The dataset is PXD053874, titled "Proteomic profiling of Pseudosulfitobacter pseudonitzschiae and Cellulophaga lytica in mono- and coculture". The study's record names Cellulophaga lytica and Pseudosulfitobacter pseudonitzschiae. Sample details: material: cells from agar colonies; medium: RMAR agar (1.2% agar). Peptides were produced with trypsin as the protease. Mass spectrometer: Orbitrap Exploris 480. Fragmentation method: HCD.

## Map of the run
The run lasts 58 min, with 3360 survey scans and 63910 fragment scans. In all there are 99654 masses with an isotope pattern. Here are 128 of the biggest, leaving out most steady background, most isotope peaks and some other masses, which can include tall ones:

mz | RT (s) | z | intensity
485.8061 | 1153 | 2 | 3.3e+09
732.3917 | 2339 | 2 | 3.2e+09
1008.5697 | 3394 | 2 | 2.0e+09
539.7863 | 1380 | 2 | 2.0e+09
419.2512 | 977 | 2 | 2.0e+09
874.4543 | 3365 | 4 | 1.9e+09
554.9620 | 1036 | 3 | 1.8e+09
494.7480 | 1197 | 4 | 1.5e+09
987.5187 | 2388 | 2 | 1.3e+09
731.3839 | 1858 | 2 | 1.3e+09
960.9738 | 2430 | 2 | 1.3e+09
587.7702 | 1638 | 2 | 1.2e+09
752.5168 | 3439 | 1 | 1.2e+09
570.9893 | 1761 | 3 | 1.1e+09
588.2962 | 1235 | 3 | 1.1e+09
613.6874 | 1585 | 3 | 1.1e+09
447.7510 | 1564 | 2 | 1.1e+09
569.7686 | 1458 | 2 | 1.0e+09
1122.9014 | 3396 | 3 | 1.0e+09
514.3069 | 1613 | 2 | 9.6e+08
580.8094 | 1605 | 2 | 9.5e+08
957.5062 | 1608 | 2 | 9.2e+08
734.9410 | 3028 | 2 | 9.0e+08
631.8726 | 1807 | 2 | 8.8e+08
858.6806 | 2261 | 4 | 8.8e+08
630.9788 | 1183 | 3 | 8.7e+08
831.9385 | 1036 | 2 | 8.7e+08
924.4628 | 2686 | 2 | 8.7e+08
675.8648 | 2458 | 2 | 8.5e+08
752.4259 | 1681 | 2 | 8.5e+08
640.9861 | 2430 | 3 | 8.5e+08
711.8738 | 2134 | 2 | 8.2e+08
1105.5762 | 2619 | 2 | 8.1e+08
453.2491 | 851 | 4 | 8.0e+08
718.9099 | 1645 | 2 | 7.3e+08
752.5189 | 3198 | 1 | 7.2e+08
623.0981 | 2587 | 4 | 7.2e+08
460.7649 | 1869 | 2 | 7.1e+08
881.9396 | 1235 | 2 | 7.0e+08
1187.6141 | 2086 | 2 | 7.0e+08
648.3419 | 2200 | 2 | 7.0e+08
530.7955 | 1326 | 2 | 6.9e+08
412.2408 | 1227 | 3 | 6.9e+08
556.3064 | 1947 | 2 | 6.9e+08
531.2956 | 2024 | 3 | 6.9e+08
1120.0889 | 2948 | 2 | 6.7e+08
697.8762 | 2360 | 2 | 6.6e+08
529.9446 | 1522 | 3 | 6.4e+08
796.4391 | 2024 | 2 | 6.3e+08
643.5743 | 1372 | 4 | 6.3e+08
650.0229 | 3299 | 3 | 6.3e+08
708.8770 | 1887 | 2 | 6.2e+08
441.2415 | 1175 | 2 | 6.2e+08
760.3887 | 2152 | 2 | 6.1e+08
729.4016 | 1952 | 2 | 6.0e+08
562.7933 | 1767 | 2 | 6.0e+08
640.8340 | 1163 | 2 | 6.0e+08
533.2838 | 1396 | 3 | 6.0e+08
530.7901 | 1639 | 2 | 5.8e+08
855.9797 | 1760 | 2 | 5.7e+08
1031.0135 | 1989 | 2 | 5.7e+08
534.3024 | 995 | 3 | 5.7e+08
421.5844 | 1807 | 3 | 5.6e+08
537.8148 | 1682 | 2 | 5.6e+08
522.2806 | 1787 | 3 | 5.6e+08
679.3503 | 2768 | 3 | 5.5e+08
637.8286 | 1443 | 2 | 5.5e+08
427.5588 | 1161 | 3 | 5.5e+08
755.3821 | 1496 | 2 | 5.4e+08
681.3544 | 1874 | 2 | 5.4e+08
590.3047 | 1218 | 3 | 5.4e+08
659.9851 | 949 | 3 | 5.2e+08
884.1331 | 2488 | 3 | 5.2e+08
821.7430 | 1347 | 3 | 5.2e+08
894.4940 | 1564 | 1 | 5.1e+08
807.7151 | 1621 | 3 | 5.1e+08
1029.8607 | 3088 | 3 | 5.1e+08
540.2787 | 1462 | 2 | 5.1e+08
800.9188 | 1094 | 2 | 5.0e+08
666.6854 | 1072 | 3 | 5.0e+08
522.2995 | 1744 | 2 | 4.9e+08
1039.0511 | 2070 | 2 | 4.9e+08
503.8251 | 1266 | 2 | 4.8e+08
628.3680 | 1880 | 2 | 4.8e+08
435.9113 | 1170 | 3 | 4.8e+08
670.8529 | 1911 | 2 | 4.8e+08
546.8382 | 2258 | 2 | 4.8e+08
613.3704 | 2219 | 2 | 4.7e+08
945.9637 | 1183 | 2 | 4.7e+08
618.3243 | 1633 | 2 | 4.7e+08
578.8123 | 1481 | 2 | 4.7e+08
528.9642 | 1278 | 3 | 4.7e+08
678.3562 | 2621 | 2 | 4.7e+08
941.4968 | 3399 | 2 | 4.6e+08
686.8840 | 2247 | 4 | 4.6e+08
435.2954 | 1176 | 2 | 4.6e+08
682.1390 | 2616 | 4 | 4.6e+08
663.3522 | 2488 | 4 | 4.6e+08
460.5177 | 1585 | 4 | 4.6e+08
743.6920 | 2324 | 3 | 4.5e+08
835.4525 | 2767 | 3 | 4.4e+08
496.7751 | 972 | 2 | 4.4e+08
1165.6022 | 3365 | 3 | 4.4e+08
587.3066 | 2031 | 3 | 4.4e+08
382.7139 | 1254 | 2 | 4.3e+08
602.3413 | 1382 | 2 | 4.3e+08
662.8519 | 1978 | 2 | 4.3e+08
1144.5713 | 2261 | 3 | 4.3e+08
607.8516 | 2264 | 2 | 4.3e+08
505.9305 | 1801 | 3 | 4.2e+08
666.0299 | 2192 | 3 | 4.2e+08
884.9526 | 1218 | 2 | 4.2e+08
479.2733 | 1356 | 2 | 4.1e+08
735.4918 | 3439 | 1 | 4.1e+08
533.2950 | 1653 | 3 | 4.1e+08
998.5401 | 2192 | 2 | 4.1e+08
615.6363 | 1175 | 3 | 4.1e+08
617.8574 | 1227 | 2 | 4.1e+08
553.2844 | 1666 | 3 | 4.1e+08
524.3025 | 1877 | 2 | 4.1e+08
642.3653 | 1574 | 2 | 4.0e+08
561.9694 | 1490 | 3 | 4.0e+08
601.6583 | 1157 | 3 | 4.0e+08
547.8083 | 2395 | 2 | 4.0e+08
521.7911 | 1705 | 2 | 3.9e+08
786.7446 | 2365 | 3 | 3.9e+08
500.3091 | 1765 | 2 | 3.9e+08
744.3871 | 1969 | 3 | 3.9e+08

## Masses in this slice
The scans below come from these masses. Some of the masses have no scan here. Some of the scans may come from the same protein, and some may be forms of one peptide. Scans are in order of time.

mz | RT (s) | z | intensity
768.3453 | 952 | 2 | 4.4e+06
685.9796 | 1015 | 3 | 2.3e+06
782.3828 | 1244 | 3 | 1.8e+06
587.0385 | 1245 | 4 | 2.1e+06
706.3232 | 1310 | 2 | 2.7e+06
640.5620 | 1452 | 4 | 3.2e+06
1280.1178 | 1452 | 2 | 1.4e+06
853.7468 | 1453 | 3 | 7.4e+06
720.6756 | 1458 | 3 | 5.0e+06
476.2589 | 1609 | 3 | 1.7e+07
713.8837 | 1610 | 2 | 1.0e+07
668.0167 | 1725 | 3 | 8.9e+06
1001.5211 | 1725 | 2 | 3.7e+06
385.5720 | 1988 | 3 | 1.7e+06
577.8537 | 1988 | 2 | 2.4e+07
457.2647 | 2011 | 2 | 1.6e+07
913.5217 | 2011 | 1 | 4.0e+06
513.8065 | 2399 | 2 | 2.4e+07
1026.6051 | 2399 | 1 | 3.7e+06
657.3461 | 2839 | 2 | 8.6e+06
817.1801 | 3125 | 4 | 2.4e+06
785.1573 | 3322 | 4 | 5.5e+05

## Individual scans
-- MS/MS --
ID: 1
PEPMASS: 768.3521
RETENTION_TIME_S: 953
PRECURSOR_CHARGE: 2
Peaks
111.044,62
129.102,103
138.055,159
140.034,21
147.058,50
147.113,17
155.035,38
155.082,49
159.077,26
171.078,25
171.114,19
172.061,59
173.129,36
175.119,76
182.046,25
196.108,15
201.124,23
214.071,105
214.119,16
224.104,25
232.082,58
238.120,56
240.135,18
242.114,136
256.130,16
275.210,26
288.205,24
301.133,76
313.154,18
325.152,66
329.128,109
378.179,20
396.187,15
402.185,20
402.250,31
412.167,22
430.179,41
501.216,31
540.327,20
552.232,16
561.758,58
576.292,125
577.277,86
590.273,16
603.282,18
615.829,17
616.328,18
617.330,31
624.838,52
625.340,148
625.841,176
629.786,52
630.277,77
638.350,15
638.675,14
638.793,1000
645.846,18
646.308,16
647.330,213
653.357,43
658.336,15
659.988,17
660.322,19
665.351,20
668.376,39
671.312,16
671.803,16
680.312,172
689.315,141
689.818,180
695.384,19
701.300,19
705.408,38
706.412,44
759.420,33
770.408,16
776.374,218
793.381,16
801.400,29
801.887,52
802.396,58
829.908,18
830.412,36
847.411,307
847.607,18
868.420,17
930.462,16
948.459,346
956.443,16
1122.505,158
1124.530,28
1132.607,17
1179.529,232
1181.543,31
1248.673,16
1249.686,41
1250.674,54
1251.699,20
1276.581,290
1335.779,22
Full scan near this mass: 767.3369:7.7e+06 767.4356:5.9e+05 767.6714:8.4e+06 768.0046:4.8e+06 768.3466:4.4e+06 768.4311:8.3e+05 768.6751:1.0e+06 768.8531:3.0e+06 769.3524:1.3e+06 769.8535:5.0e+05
Proposed peptide: ASTPGC[+71.0371]TAEAC[+71.0371]NLR
Probability correct: 90%
Annotated peaks:
155.082 int(PG)
159.077 b2
175.119 y1
238.120 int(TPG-H2O)
242.114 b3-H2O
256.130 int(TPG)
288.205 y2
329.128 int(PGC[+71.0371])
396.187 b5-H2O
402.185 int(C[+71.0371]NL)
402.250 y3
430.179 int(TPGC[+71.0371])
501.216 int(PGC[+71.0371]TA)
561.758 y9++
576.292 y4
590.273 y10++
629.786 y11-H2O++
630.277 y11-NH3++
638.793 y11++
647.330 y5
680.312 y12-H2O++
689.315 y12++
689.818 y12++ 13C
776.374 y6
847.411 y7
948.459 y8
1122.505 y9
1179.529 y10
1276.581 y11

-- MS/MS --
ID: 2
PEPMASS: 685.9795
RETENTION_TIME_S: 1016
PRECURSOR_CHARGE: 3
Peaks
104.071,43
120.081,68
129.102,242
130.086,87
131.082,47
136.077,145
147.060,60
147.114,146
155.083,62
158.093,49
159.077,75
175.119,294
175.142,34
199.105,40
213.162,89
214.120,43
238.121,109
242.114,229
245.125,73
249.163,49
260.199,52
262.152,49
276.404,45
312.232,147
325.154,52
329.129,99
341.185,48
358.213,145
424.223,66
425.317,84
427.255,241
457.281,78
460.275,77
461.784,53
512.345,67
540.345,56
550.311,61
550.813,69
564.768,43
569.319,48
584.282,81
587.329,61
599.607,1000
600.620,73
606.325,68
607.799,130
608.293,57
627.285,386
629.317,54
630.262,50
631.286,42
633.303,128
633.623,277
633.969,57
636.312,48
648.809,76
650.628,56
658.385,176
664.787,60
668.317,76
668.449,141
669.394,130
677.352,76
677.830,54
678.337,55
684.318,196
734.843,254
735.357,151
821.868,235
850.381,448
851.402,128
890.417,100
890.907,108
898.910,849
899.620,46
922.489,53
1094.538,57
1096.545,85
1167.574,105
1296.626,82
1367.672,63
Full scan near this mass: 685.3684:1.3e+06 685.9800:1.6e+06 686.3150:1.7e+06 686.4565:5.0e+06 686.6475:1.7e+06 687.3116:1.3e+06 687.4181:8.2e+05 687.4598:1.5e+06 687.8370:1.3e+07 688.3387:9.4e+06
Relative to scan 1, this peptide measures about 520.23 Da heavier. Recurring here: scan 1's b2. Moved by the same mass, divided by the ion's charge: that scan's y3 to 922.489 (y7 here), y5 to 1167.574 (y9 here), y9++ to 821.868 (y13++ here), y10++ to 850.381 (y14++ here), y11++ to 898.910 (y15++ here).
Proposed peptide: ASTPGC[+71.0371]TAEAC[+71.0371]NLRDNYK
Probability correct: 90%
Annotated peaks:
129.102 y1-H2O
130.086 y1-NH3
131.082 a2
136.077 imm(Y)
147.114 y1
159.077 b2
242.114 b3-H2O
329.129 int(PGC[+71.0371])
424.223 y3
584.282 y9++
599.607 y15+++
648.809 y10++
684.318 y11++
734.843 y12++
821.868 y13++
850.381 y14++
898.910 y15++
922.489 y7
1167.574 y9

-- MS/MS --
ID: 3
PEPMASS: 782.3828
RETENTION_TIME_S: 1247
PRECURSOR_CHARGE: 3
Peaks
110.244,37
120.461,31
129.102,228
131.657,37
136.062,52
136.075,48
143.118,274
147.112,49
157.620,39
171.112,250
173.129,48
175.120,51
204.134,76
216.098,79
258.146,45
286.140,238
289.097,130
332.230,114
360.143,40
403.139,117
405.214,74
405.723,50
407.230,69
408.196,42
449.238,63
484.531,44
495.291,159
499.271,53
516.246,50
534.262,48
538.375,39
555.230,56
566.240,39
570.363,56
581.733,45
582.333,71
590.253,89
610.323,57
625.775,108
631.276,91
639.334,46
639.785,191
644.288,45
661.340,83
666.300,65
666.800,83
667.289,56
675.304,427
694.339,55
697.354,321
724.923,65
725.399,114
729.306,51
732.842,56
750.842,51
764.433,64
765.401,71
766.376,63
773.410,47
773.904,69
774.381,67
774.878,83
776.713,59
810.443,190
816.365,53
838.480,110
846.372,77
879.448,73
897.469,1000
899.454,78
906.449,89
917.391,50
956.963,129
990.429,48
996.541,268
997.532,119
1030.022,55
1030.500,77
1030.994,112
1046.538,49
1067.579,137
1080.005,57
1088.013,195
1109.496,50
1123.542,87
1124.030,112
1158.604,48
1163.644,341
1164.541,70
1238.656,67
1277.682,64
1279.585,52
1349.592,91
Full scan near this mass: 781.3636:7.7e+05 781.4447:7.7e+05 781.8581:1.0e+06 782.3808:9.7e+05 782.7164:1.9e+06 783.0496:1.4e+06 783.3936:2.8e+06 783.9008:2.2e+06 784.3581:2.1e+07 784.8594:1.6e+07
Proposed peptide: VADFTSKDQDGNAVSLSDYKGK
Probability correct: 99%
Annotated peaks:
129.102 y1-H2O
136.075 imm(Y)
143.118 a2
147.112 y1
171.112 b2
204.134 y2
258.146 a3
286.140 b3
332.230 y3
405.723 y7++
449.238 y8++
495.291 y4
516.246 b5-H2O
534.262 b5
610.323 y5
631.276 b12-NH3++
639.785 b12++
666.300 b13-H2O++
666.800 b13-NH3++
675.304 b13++
697.354 y6
732.842 y14-NH3++
776.713 precursor-NH3+++
810.443 y7
879.448 y8-H2O
897.469 y8
906.449 y17++
956.963 y18++
996.541 y9
1030.500 y19++
1030.994 y19++ 13C
1067.579 y10
1088.013 y20++
1123.542 y21++
1238.656 y12
1349.592 b13

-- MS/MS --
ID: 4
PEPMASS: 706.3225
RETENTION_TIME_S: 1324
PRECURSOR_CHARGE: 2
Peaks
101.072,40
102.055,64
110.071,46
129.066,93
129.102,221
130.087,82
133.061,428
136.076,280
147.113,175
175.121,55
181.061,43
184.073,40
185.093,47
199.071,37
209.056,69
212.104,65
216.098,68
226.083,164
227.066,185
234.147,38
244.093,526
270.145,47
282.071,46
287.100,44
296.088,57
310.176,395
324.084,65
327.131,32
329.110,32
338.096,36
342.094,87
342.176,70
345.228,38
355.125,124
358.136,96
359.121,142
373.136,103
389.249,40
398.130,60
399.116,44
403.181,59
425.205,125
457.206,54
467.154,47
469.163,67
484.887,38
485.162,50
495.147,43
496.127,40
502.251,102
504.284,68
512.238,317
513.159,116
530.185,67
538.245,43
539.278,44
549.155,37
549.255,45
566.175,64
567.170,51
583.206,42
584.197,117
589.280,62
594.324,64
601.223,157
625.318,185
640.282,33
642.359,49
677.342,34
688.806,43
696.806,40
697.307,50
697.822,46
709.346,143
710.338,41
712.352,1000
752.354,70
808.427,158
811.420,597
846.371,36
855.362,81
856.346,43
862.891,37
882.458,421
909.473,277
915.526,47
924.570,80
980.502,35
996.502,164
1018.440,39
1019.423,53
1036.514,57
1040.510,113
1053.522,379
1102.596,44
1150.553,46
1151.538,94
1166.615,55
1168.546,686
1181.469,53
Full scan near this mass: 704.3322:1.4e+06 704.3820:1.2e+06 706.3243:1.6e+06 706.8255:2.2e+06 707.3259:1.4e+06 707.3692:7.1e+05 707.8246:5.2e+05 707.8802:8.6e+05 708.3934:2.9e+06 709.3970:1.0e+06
Proposed peptide: DQDGNAVSLSDYK
Probability correct: 99%
Annotated peaks:
101.072 imm(Q)
129.102 y1-H2O
130.087 y1-NH3
136.076 imm(Y)
147.113 y1
216.098 a2
226.083 b2-H2O
227.066 b2-NH3
244.093 b2
287.100 int(DGN)
310.176 y2
342.094 b3-NH3
342.176 int(GNAV)
358.136 int(DGNA)
359.121 b3
398.130 b4-H2O
399.116 b4-NH3
403.181 int(SLSD)
425.205 y3
512.238 y4
513.159 b5-NH3
530.185 b5
583.206 b6-H2O
584.197 b6-NH3
601.223 b6
625.318 y5
712.352 y6
811.420 y7
882.458 y8
996.502 y9
1053.522 y10
1168.546 y11

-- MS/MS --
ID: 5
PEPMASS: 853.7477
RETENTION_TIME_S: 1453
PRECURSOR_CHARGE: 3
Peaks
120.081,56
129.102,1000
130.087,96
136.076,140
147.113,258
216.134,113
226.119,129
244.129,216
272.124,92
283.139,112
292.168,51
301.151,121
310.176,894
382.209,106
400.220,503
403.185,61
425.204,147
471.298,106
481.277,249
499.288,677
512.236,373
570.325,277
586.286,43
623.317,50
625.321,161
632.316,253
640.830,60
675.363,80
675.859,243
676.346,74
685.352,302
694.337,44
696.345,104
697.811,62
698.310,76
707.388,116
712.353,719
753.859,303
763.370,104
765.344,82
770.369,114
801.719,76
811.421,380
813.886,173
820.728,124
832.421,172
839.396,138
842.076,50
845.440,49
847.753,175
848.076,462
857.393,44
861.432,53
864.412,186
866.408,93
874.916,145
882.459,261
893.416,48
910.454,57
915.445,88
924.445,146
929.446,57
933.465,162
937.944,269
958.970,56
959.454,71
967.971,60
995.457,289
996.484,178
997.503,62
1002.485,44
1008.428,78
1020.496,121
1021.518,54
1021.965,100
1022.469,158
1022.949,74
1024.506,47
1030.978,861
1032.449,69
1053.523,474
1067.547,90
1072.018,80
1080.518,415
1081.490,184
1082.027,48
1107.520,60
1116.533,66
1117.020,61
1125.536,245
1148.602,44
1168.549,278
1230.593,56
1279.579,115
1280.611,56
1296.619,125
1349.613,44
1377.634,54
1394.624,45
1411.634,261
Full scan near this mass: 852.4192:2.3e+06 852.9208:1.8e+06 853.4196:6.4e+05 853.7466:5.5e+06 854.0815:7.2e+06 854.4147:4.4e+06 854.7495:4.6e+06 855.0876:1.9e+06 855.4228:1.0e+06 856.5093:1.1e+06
Against scan 4, the neutral mass is about 1147.59 Da heavier. The peaks in common include that scan's y3, y4, y5, y6, y7, y8, y10 and y11.
Proposed peptide: VGDKVADFTSKDQDGNAVSLSDYK
Probability correct: 99%
Annotated peaks:
120.081 imm(F)
129.102 a2
130.087 y1-NH3
136.076 imm(Y)
147.113 y1
216.134 int(SK)
244.129 a3
272.124 b3
292.168 y2-H2O
301.151 int(GDK)
310.176 y2
382.209 b4-H2O
400.220 b4
403.185 int(SLSD)
425.204 y3
481.277 b5-H2O
499.288 b5
512.236 y4
570.325 b6
623.317 b12-H2O++
625.321 y5
632.316 b12++
685.352 b7
694.337 y6-H2O
696.345 b13++
697.811 y13-NH3++
698.310 y13-NH3++ 13C
712.353 y6
753.859 b14++
763.370 y21+++
770.369 y14++
801.719 y22+++
811.421 y7
813.886 y15++
820.728 y23+++
832.421 b8
839.396 b16++
848.076 precursor-NH3+++
864.412 y16++
874.916 b17++
882.459 y8
924.445 b18++
933.465 b9
937.944 y17++
959.454 b19-NH3++
995.457 y18++
1002.485 b10-H2O
1020.496 b10
1021.965 y19-H2O++
1022.469 y19-NH3++
1024.506 b20++
1030.978 y19++
1053.523 y10
1080.518 y20++
1116.533 b22-H2O++
1117.020 b22-NH3++
1125.536 b22++
1148.602 b11
1168.549 y11
1230.593 y23++
1279.579 y12-NH3
1296.619 y12
1411.634 y13

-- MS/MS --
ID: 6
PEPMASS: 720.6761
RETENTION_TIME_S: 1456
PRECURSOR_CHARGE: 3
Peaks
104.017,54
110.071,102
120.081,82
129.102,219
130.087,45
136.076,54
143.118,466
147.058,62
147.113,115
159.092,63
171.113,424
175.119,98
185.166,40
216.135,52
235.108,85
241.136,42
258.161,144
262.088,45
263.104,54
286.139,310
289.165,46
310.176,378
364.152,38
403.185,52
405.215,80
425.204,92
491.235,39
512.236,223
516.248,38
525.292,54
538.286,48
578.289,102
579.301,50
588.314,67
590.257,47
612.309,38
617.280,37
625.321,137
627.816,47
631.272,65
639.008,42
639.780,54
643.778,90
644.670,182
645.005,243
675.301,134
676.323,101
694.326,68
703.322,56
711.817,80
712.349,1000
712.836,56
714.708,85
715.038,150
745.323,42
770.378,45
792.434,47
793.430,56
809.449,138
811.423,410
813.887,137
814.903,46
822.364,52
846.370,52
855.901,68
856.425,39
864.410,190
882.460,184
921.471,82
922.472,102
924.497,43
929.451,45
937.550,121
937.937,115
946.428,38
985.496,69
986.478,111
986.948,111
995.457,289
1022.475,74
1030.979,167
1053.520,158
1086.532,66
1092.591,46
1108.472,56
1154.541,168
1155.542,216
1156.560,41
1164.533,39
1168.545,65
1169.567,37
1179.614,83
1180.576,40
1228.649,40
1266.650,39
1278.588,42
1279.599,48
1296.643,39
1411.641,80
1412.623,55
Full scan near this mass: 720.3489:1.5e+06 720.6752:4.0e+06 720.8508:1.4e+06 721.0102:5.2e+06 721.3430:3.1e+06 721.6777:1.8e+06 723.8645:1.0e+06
Against scan 3, this peptide measures about 185.12 Da lighter. Recurring here: that scan's b2, b3, b12++, b13++ and y1. Moved by the same mass: scan 3's y4 to 310.176 (y2 here), y5 to 425.204 (y3 here), y6 to 512.236 (y4 here), y7 to 625.321 (y5 here), y8 to 712.349 (y6 here).
Proposed peptide: VADFTSKDQDGNAVSLSDYK
Probability correct: 99%
Annotated peaks:
120.081 imm(F)
129.102 y1-H2O
130.087 y1-NH3
136.076 imm(Y)
143.118 a2
147.113 y1
171.113 b2
216.135 int(SK)
235.108 int(DF-CO)
263.104 int(DF)
286.139 b3
310.176 y2
364.152 int(DFT)
403.185 int(SLSD)
425.204 y3
512.236 y4
516.248 b5-H2O
625.321 y5
631.272 b12-NH3++
639.780 b12++
675.301 b13++
712.349 y6
770.378 y14++
811.423 y7
813.887 y15++
855.901 y16-NH3++
864.410 b8
882.460 y8
937.937 y17++
986.948 y18-NH3++
995.457 y18++
1022.475 y19-NH3++
1030.979 y19++
1053.520 y10
1164.533 b11
1168.545 y11
1278.588 y12-H2O
1279.599 y12-NH3
1411.641 y13

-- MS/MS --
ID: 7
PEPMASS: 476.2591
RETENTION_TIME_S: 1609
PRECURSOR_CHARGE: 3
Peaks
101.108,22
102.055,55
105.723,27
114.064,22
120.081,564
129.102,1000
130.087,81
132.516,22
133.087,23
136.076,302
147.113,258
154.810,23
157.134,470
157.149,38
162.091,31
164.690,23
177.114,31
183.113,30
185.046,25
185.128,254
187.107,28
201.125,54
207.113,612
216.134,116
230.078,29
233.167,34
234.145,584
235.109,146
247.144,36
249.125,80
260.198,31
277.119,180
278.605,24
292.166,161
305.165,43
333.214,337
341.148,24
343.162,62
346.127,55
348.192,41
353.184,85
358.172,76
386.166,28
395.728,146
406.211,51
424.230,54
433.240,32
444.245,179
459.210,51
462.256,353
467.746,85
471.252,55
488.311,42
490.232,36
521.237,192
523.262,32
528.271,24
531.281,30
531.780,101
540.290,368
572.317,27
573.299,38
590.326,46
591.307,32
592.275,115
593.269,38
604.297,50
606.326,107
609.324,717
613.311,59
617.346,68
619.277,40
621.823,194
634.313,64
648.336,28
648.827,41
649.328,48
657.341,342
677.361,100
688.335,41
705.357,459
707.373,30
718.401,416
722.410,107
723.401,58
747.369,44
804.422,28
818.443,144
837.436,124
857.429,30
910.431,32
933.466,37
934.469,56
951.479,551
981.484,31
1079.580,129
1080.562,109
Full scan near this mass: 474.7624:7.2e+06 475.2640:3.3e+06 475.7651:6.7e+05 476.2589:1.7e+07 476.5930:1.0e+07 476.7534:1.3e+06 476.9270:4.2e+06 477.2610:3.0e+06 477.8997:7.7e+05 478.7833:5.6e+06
Proposed peptide: LAYKNDLFEVSK
Probability correct: 99%
Annotated peaks:
101.108 imm(K)
102.055 imm(E)
120.081 imm(F)
129.102 y1-H2O
130.087 y1-NH3
136.076 imm(Y)
147.113 y1
157.134 a2
185.128 b2
187.107 int(VS)
207.113 int(AY-CO)
216.134 y2-H2O
230.078 int(ND)
234.145 y2
235.109 int(AY)
249.125 int(FE-CO)
277.119 int(FE)
292.166 int(YK)
305.165 y5++
333.214 y3
343.162 int(NDL)
348.192 b3
353.184 b6++
358.172 int(KND)
406.211 int(YKN)
444.245 y4-H2O
462.256 y4
490.232 int(NDLF)
521.237 int(YKND)
531.281 y9-H2O++
531.780 y9-NH3++
540.290 y9++
572.317 b5-H2O
573.299 b5-NH3
590.326 b5
609.324 y5
613.311 y10-NH3++
621.823 y10++
648.336 y11-H2O++
648.827 y11-NH3++
649.328 y11-NH3++ 13C
657.341 y11++
677.361 a6
688.335 b6-NH3
705.357 b6
722.410 y6
818.443 b7
837.436 y7
933.466 y8-H2O
951.479 y8
1079.580 y9

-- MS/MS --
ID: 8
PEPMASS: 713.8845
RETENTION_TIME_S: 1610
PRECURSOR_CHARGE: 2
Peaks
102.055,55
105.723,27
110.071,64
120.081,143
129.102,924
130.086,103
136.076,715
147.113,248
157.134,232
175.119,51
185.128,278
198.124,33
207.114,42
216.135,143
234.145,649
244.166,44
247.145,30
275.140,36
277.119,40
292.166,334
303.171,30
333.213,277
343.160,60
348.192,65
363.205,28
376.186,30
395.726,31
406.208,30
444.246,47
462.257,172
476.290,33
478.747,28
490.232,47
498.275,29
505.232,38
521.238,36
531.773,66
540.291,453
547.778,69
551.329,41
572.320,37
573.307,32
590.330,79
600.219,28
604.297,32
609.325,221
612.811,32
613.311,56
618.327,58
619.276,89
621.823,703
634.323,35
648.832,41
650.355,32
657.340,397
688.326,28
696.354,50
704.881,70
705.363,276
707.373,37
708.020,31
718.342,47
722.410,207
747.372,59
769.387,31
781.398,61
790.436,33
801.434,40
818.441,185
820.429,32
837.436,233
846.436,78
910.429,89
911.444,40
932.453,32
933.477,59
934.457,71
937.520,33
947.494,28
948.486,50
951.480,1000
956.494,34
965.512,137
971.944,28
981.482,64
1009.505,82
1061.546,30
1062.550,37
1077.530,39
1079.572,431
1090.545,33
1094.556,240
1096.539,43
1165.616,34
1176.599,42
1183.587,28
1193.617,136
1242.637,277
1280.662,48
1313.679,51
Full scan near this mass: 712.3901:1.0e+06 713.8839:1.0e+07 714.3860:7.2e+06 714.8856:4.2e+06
Same neutral mass as scan 7, at another charge and at about the same time. Shared peaks include that scan's y5, y6, y7, y8, y9, y9++, y10++ and y11++.
Proposed peptide: LAYKNDLFEVSK
Probability correct: 99%
Annotated peaks:
102.055 imm(E)
120.081 imm(F)
129.102 y1-H2O
130.086 y1-NH3
136.076 imm(Y)
147.113 y1
157.134 a2
185.128 b2
216.135 y2-H2O
234.145 y2
277.119 int(FE)
292.166 int(YK)
333.213 y3
343.160 int(NDL)
348.192 b3
363.205 int(AYK)
376.186 int(DLF)
406.208 int(YKN)
444.246 y4-H2O
462.257 y4
476.290 b4
490.232 int(NDLF)
505.232 int(DLFE)
521.238 int(YKND)
531.773 y9-NH3++
540.291 y9++
547.778 b9++
572.320 b5-H2O
573.307 b5-NH3
590.330 b5
609.325 y5
612.811 y10-H2O++
613.311 y10-NH3++
621.823 y10++
648.832 y11-NH3++
657.340 y11++
688.326 b6-NH3
704.881 precursor-H2O++
705.363 b6
722.410 y6
818.441 b7
837.436 y7
933.477 y8-H2O
934.457 y8-NH3
937.520 a8
947.494 b8-H2O
948.486 b8-NH3
951.480 y8
965.512 b8
1062.550 y9-NH3
1077.530 b9-NH3
1079.572 y9
1094.556 b9
1176.599 b10-NH3
1193.617 b10
1242.637 y10
1280.662 b11
1313.679 y11

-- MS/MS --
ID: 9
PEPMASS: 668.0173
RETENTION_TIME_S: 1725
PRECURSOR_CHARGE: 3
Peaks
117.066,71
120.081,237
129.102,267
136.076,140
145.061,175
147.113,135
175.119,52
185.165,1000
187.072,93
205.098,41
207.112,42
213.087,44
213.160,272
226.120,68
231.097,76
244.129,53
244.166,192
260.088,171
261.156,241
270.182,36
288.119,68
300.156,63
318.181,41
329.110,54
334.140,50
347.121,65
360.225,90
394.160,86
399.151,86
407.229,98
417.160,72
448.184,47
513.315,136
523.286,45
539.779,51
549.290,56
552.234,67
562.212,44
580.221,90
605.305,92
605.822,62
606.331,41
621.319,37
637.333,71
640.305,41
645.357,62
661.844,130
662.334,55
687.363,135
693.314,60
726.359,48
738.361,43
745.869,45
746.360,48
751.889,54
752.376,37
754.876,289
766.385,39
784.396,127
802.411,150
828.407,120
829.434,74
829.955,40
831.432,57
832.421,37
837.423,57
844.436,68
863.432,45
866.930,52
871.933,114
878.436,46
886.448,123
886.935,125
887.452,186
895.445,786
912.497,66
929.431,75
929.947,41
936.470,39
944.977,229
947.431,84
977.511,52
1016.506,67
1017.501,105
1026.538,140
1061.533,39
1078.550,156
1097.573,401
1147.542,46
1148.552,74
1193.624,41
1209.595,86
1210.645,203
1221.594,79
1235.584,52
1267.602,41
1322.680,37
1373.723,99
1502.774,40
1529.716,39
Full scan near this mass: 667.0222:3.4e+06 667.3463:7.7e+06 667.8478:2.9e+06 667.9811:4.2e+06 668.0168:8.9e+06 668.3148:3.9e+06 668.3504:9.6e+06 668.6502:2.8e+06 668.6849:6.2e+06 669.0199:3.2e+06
Proposed peptide: IVGETEYIANKFNYVNK
Probability correct: 99%
Annotated peaks:
120.081 imm(F)
129.102 y1-H2O
136.076 imm(Y)
147.113 y1
185.165 a2
187.072 int(GE)
213.087 int(ET-H2O)
213.160 b2
231.097 int(ET)
244.129 y2-NH3
261.156 y2
270.182 b3
288.119 int(GET)
360.225 y3
394.160 int(TEY)
417.160 int(GETE)
523.286 y4
549.290 y9++
637.333 y5
662.334 precursor-NH3+++
687.363 y11++
751.889 y12++
784.396 y6
802.411 y13++
866.930 y14++
886.448 y15-H2O++
886.935 y15-NH3++
887.452 b8-H2O
895.445 y15++
912.497 y7
936.470 y16-NH3++
944.977 y16++
1026.538 y8
1097.573 y9
1193.624 y10-NH3
1210.645 y10
1373.723 y11
1502.774 y12

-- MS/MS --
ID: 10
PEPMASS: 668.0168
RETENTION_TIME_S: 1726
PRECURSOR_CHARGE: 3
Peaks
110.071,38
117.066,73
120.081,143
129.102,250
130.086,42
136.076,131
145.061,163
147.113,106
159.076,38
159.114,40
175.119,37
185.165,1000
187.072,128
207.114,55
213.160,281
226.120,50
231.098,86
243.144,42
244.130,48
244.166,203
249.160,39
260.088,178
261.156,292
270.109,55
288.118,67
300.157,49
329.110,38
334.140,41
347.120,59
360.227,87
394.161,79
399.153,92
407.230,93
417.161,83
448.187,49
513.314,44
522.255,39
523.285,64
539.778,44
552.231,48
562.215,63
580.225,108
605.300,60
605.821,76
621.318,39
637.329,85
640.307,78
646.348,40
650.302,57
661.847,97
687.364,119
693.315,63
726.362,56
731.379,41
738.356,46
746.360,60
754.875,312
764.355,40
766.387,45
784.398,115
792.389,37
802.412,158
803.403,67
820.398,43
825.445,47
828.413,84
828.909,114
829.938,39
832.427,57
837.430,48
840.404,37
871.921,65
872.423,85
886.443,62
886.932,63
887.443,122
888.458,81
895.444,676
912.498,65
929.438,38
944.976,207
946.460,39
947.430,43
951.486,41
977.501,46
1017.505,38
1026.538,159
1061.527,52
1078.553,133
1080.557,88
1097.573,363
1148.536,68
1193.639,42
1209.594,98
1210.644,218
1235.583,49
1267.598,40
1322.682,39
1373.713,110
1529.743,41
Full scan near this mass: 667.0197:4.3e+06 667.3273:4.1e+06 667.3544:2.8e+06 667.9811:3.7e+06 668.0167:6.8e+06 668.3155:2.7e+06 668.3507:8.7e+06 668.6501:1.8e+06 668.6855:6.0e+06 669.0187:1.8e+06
The same precursor as scan 9 and at about the same time. The peaks in common include that scan's y8, y9, y10, y11, y11++, y13++, y15++ and y16++.
Proposed peptide: IVGETEYIANKFNYVNK
Probability correct: 99%
Annotated peaks:
120.081 imm(F)
129.102 y1-H2O
130.086 y1-NH3
136.076 imm(Y)
147.113 y1
159.076 int(GE-CO)
185.165 a2
187.072 int(GE)
213.160 b2
231.098 int(ET)
243.144 y2-H2O
244.130 y2-NH3
261.156 y2
270.109 int(GET-H2O)
288.118 int(GET)
360.227 y3
394.161 int(TEY)
417.161 int(GETE)
523.285 y4
637.329 y5
687.364 y11++
731.379 b13-H2O++
784.398 y6
792.389 b7
802.412 y13++
886.443 y15-H2O++
886.932 y15-NH3++
887.443 b8-H2O
895.444 y15++
912.498 y7
944.976 y16++
1026.538 y8
1080.557 y9-NH3
1097.573 y9
1193.639 y10-NH3
1210.644 y10
1373.713 y11

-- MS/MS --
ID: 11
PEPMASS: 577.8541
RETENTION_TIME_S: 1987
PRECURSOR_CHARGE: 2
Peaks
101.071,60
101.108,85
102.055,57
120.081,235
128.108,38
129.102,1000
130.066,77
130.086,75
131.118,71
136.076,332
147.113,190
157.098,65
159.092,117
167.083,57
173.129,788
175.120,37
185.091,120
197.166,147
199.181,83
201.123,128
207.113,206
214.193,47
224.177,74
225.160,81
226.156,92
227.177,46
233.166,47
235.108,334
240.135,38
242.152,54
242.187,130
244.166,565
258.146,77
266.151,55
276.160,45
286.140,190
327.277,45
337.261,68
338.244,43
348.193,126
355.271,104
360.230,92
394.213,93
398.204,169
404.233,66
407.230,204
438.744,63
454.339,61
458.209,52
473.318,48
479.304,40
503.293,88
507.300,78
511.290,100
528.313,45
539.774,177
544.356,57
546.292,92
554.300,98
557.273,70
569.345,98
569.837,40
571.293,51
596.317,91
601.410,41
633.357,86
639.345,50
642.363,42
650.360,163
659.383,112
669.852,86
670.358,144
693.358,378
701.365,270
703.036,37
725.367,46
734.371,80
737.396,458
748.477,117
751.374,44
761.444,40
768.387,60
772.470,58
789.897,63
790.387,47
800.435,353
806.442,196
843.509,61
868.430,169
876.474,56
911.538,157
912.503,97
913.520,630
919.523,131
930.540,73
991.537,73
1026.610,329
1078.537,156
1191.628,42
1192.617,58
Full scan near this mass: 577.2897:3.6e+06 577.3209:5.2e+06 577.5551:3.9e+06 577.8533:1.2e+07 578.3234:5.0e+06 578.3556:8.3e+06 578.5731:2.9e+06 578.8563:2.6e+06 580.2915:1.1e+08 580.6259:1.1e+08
Proposed peptide: KLIVFFYPK
Probability correct: 99%
Annotated peaks:
101.108 a1
120.081 imm(F)
129.102 y1-H2O
130.086 y1-NH3
136.076 imm(Y)
147.113 y1
214.193 a2
224.177 b2-H2O
225.160 b2-NH3
226.156 y2-H2O
242.187 b2
244.166 y2
327.277 a3
337.261 b3-H2O
338.244 b3-NH3
355.271 b3
360.230 int(IVF)
394.213 int(VFF)
407.230 y3
454.339 b4
458.209 int(FFY)
507.300 int(IVFF)
554.300 y4
557.273 int(VFFY)
569.345 precursor-NH3++
601.410 b5
701.365 y5
748.477 b6
800.435 y6
911.538 b7
913.520 y7
1026.610 y8
Likely co-fragmented peptide: YALIFGNEVK [z=2] - b2 235.108, b3 348.193, y5 546.292, y6 693.358, y7 806.442, y8 919.523

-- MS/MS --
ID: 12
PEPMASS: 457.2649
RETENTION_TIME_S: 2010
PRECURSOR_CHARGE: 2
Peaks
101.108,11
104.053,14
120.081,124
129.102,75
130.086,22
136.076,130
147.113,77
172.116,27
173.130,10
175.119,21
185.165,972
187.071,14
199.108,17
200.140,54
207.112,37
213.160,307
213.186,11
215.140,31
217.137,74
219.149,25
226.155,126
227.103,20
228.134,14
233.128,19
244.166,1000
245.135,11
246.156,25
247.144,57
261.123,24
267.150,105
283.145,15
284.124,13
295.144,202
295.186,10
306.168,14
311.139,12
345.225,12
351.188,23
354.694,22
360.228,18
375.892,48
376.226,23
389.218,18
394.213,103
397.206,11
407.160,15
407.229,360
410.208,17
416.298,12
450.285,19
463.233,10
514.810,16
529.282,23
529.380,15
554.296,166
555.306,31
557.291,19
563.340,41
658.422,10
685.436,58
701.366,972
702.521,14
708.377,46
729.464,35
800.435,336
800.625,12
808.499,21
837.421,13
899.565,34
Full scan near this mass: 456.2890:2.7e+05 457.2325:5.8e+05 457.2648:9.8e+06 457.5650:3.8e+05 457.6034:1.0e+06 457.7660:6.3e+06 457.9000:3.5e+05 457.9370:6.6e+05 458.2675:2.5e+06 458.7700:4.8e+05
Against scan 11, the neutral mass is about 241.18 Da lighter. The peaks in common include that scan's y1, y2, y3, y4, y5 and y6. Moved by the same mass: scan 11's b4 to 213.160 (b2 here), b5 to 360.228 (b3 here).
Proposed peptide: IVFFYPK
Probability correct: 99%
Annotated peaks:
101.108 imm(K)
120.081 imm(F)
129.102 y1-H2O
130.086 y1-NH3
136.076 imm(Y)
147.113 y1
185.165 a2
213.160 b2
219.149 int(VF-CO)
226.155 y2-H2O
233.128 int(YP-CO)
244.166 y2
247.144 int(VF)
261.123 int(YP)
267.150 int(FF-CO)
283.145 int(FY-CO)
295.144 int(FF)
311.139 int(FY)
351.188 y5++
360.228 b3
389.218 y3-H2O
394.213 int(VFF)
407.229 y3
554.296 y4
701.366 y5
800.435 y6

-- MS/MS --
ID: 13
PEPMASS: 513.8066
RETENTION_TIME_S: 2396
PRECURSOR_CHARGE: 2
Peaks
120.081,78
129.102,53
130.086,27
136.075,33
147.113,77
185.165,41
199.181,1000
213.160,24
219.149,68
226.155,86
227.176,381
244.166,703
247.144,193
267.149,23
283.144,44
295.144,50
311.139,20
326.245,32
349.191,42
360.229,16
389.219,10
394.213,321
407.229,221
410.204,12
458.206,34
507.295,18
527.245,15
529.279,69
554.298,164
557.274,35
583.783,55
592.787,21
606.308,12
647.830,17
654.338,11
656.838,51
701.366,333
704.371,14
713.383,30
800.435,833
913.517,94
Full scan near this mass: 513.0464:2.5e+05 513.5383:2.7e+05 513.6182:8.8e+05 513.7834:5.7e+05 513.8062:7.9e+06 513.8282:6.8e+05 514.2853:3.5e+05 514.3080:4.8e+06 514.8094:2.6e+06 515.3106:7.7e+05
Compared with scan 12, the neutral mass is about 113.08 Da heavier. The peaks in common include scan 12's y1, y2, y3, y4, y5 and y6. Moved by the same mass: that scan's b2 to 326.245 (b3 here).
Proposed peptide: LIVFFYPK
Probability correct: 99%
Annotated peaks:
120.081 imm(F)
129.102 y1-H2O
130.086 y1-NH3
136.075 imm(Y)
147.113 y1
185.165 int(IV-CO)
199.181 a2
213.160 int(IV)
219.149 int(VF-CO)
226.155 y2-H2O
227.176 b2
244.166 y2
247.144 int(VF)
267.149 int(FF-CO)
283.144 int(FY-CO)
295.144 int(FF)
311.139 int(FY)
326.245 b3
360.229 int(IVF)
389.219 y3-H2O
394.213 int(VFF)
407.229 y3
458.206 int(FFY)
507.295 int(IVFF)
554.298 y4
557.274 int(VFFY)
701.366 y5
800.435 y6
913.517 y7

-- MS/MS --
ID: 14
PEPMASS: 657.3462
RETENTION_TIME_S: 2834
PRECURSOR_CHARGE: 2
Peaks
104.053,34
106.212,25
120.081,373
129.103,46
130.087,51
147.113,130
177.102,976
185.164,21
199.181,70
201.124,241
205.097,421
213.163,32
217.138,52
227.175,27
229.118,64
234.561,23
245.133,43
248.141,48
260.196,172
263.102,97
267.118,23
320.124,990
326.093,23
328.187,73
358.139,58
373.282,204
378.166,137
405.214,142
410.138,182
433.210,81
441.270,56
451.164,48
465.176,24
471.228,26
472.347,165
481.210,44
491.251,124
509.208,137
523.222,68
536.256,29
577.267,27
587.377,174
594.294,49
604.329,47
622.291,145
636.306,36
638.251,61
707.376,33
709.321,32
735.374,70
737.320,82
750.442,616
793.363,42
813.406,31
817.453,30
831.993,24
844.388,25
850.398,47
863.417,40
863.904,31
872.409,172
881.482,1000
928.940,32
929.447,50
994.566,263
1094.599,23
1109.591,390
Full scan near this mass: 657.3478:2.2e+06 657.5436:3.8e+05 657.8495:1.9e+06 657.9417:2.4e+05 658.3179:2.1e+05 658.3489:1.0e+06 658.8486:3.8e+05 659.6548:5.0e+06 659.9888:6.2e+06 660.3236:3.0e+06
Proposed peptide: GFDIMYDVLLK
Probability correct: 99%
Annotated peaks:
104.053 imm(M)
120.081 imm(F)
129.103 y1-H2O
130.087 y1-NH3
147.113 y1
177.102 a2
199.181 int(LL-CO)
201.124 int(DI-CO)
205.097 b2
217.138 int(IM-CO)
227.175 int(LL)
229.118 int(DI)
245.133 int(IM)
260.196 y2
263.102 int(FD)
320.124 b3
328.187 int(DVL)
373.282 y3
378.166 int(YDV)
405.214 a4
410.138 int(MYD)
433.210 b4
441.270 int(DVLL)
472.347 y4
491.251 int(YDVL)
509.208 int(MYDV)
523.222 int(DIMY)
587.377 y5
750.442 y6
881.482 y7
994.566 y8
1109.591 y9

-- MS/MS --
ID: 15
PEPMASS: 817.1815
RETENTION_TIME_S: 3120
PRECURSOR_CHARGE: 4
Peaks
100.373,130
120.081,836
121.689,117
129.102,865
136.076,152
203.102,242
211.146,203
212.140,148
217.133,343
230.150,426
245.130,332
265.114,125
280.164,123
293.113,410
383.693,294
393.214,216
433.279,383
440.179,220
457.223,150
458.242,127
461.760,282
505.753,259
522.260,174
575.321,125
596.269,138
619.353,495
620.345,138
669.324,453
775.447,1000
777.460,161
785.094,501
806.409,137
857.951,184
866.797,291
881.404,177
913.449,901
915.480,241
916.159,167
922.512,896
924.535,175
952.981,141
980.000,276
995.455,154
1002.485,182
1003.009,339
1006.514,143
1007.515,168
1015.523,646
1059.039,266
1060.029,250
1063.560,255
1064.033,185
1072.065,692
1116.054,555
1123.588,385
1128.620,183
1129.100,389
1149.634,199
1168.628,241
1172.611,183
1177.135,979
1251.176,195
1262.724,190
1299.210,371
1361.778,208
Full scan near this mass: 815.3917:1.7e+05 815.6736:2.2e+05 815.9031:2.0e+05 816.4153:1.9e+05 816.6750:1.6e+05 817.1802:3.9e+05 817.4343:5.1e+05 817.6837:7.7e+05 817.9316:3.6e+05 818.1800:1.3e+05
Proposed peptide: TKYEFPFPLLADEDHTVLNIFGVWGTKK
Probability correct: 99%
Annotated peaks:
120.081 imm(F)
129.102 y1-H2O
136.076 imm(Y)
211.146 int(PL)
212.140 b2-H2O
217.133 int(FP-CO)
230.150 b2
245.130 int(FP)
293.113 int(YE)
383.693 b6++
393.214 b3
433.279 y4
440.179 int(YEF)
457.223 b7++
461.760 y8++
505.753 b8++
522.260 b4
575.321 y10++
619.353 y5
669.324 b5
775.447 y7
785.094 y21+++
857.951 y15++
913.449 b7
915.480 y24+++
922.512 y8
980.000 y17++
1002.485 b17++
1006.514 y18-H2O++
1015.523 y18++
1059.039 b18++
1063.560 y19-NH3++
1072.065 y19++
1116.054 b19++
1123.588 b9
1128.620 y20++
1149.634 y10
1168.628 y21-NH3++
1172.611 b20++
1177.135 y21++
1262.724 y11
1299.210 y23++
1361.778 y12

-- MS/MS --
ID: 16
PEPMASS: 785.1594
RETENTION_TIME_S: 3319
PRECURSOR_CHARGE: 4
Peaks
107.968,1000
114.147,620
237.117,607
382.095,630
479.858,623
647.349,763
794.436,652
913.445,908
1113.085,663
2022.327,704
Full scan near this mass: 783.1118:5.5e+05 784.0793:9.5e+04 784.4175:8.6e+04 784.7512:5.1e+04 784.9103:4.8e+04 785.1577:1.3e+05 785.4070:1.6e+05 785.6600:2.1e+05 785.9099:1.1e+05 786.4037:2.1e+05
Relative to scan 15, the neutral mass is about 128.09 Da lighter. Shared peaks include that scan's b7. Shifted by that mass, divided by the ion's charge: that scan's y7 to 647.349 (y6 here), y21++ to 1113.085 (y20++ here).
Proposed peptide: TKYEFPFPLLADEDHTVLNIFGVWGTK
Probability correct: 60%
Annotated peaks:
647.349 y6
913.445 b7
1113.085 y20++

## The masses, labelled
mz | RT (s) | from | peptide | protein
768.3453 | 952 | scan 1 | ASTPGC[+71.0371]TAEAC[+71.0371]NLR | thioredoxin-dependent peroxiredoxin (F0RAI8)
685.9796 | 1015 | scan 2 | ASTPGC[+71.0371]TAEAC[+71.0371]NLRDNYK | thioredoxin-dependent peroxiredoxin (F0RAI8)
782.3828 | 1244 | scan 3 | VADFTSKDQDGNAVSLSDYKGK | thioredoxin-dependent peroxiredoxin (F0RAI8)
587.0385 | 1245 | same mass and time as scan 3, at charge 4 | VADFTSKDQDGNAVSLSDYKGK | thioredoxin-dependent peroxiredoxin (F0RAI8)
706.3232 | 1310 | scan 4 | DQDGNAVSLSDYK | thioredoxin-dependent peroxiredoxin (F0RAI8)
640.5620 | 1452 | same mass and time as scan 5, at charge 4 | VGDKVADFTSKDQDGNAVSLSDYK | thioredoxin-dependent peroxiredoxin (F0RAI8)
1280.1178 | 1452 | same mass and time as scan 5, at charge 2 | VGDKVADFTSKDQDGNAVSLSDYK | thioredoxin-dependent peroxiredoxin (F0RAI8)
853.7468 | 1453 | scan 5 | VGDKVADFTSKDQDGNAVSLSDYK | thioredoxin-dependent peroxiredoxin (F0RAI8)
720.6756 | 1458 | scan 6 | VADFTSKDQDGNAVSLSDYK | thioredoxin-dependent peroxiredoxin (F0RAI8)
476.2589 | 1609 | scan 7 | LAYKNDLFEVSK | Peptidoglycan-binding lysin domain protein (F0RH21)
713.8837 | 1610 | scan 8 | LAYKNDLFEVSK | Peptidoglycan-binding lysin domain protein (F0RH21)
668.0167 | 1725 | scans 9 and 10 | IVGETEYIANKFNYVNK | Peptidoglycan-binding lysin domain protein (F0RH21)
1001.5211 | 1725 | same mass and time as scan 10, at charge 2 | IVGETEYIANKFNYVNK | Peptidoglycan-binding lysin domain protein (F0RH21)
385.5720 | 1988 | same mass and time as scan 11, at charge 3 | KLIVFFYPK | thioredoxin-dependent peroxiredoxin (F0RAI8)
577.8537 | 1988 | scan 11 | KLIVFFYPK | thioredoxin-dependent peroxiredoxin (F0RAI8)
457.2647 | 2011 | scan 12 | IVFFYPK | thioredoxin-dependent peroxiredoxin (F0RAI8)
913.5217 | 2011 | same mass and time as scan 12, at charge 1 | IVFFYPK | thioredoxin-dependent peroxiredoxin (F0RAI8)
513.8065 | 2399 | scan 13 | LIVFFYPK | thioredoxin-dependent peroxiredoxin (F0RAI8)
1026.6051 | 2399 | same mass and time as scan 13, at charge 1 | LIVFFYPK | thioredoxin-dependent peroxiredoxin (F0RAI8)
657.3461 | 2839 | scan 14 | GFDIMYDVLLK | Peptidoglycan-binding lysin domain protein (F0RH21)
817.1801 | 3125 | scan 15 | TKYEFPFPLLADEDHTVLNIFGVWGTKK | thioredoxin-dependent peroxiredoxin (F0RAI8)
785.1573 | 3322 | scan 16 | TKYEFPFPLLADEDHTVLNIFGVWGTK (uncertain) | thioredoxin-dependent peroxiredoxin (F0RAI8), if the peptide is right

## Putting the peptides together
- Scans 1, 2, 3, 4, 5, 6, 11, 12, 13 and 15: 10 peptides of thioredoxin-dependent peroxiredoxin (Celly_2734, F0RAI8). These scans cover residues 6-58 and 83-110 of its 150 residues. Scan 16 may belong here too.
- Scans 7, 8, 9, 10 and 14: 3 peptides of Peptidoglycan-binding lysin domain protein (Celly_0224, F0RH21). These scans cover residues 737-776 of its 806 residues.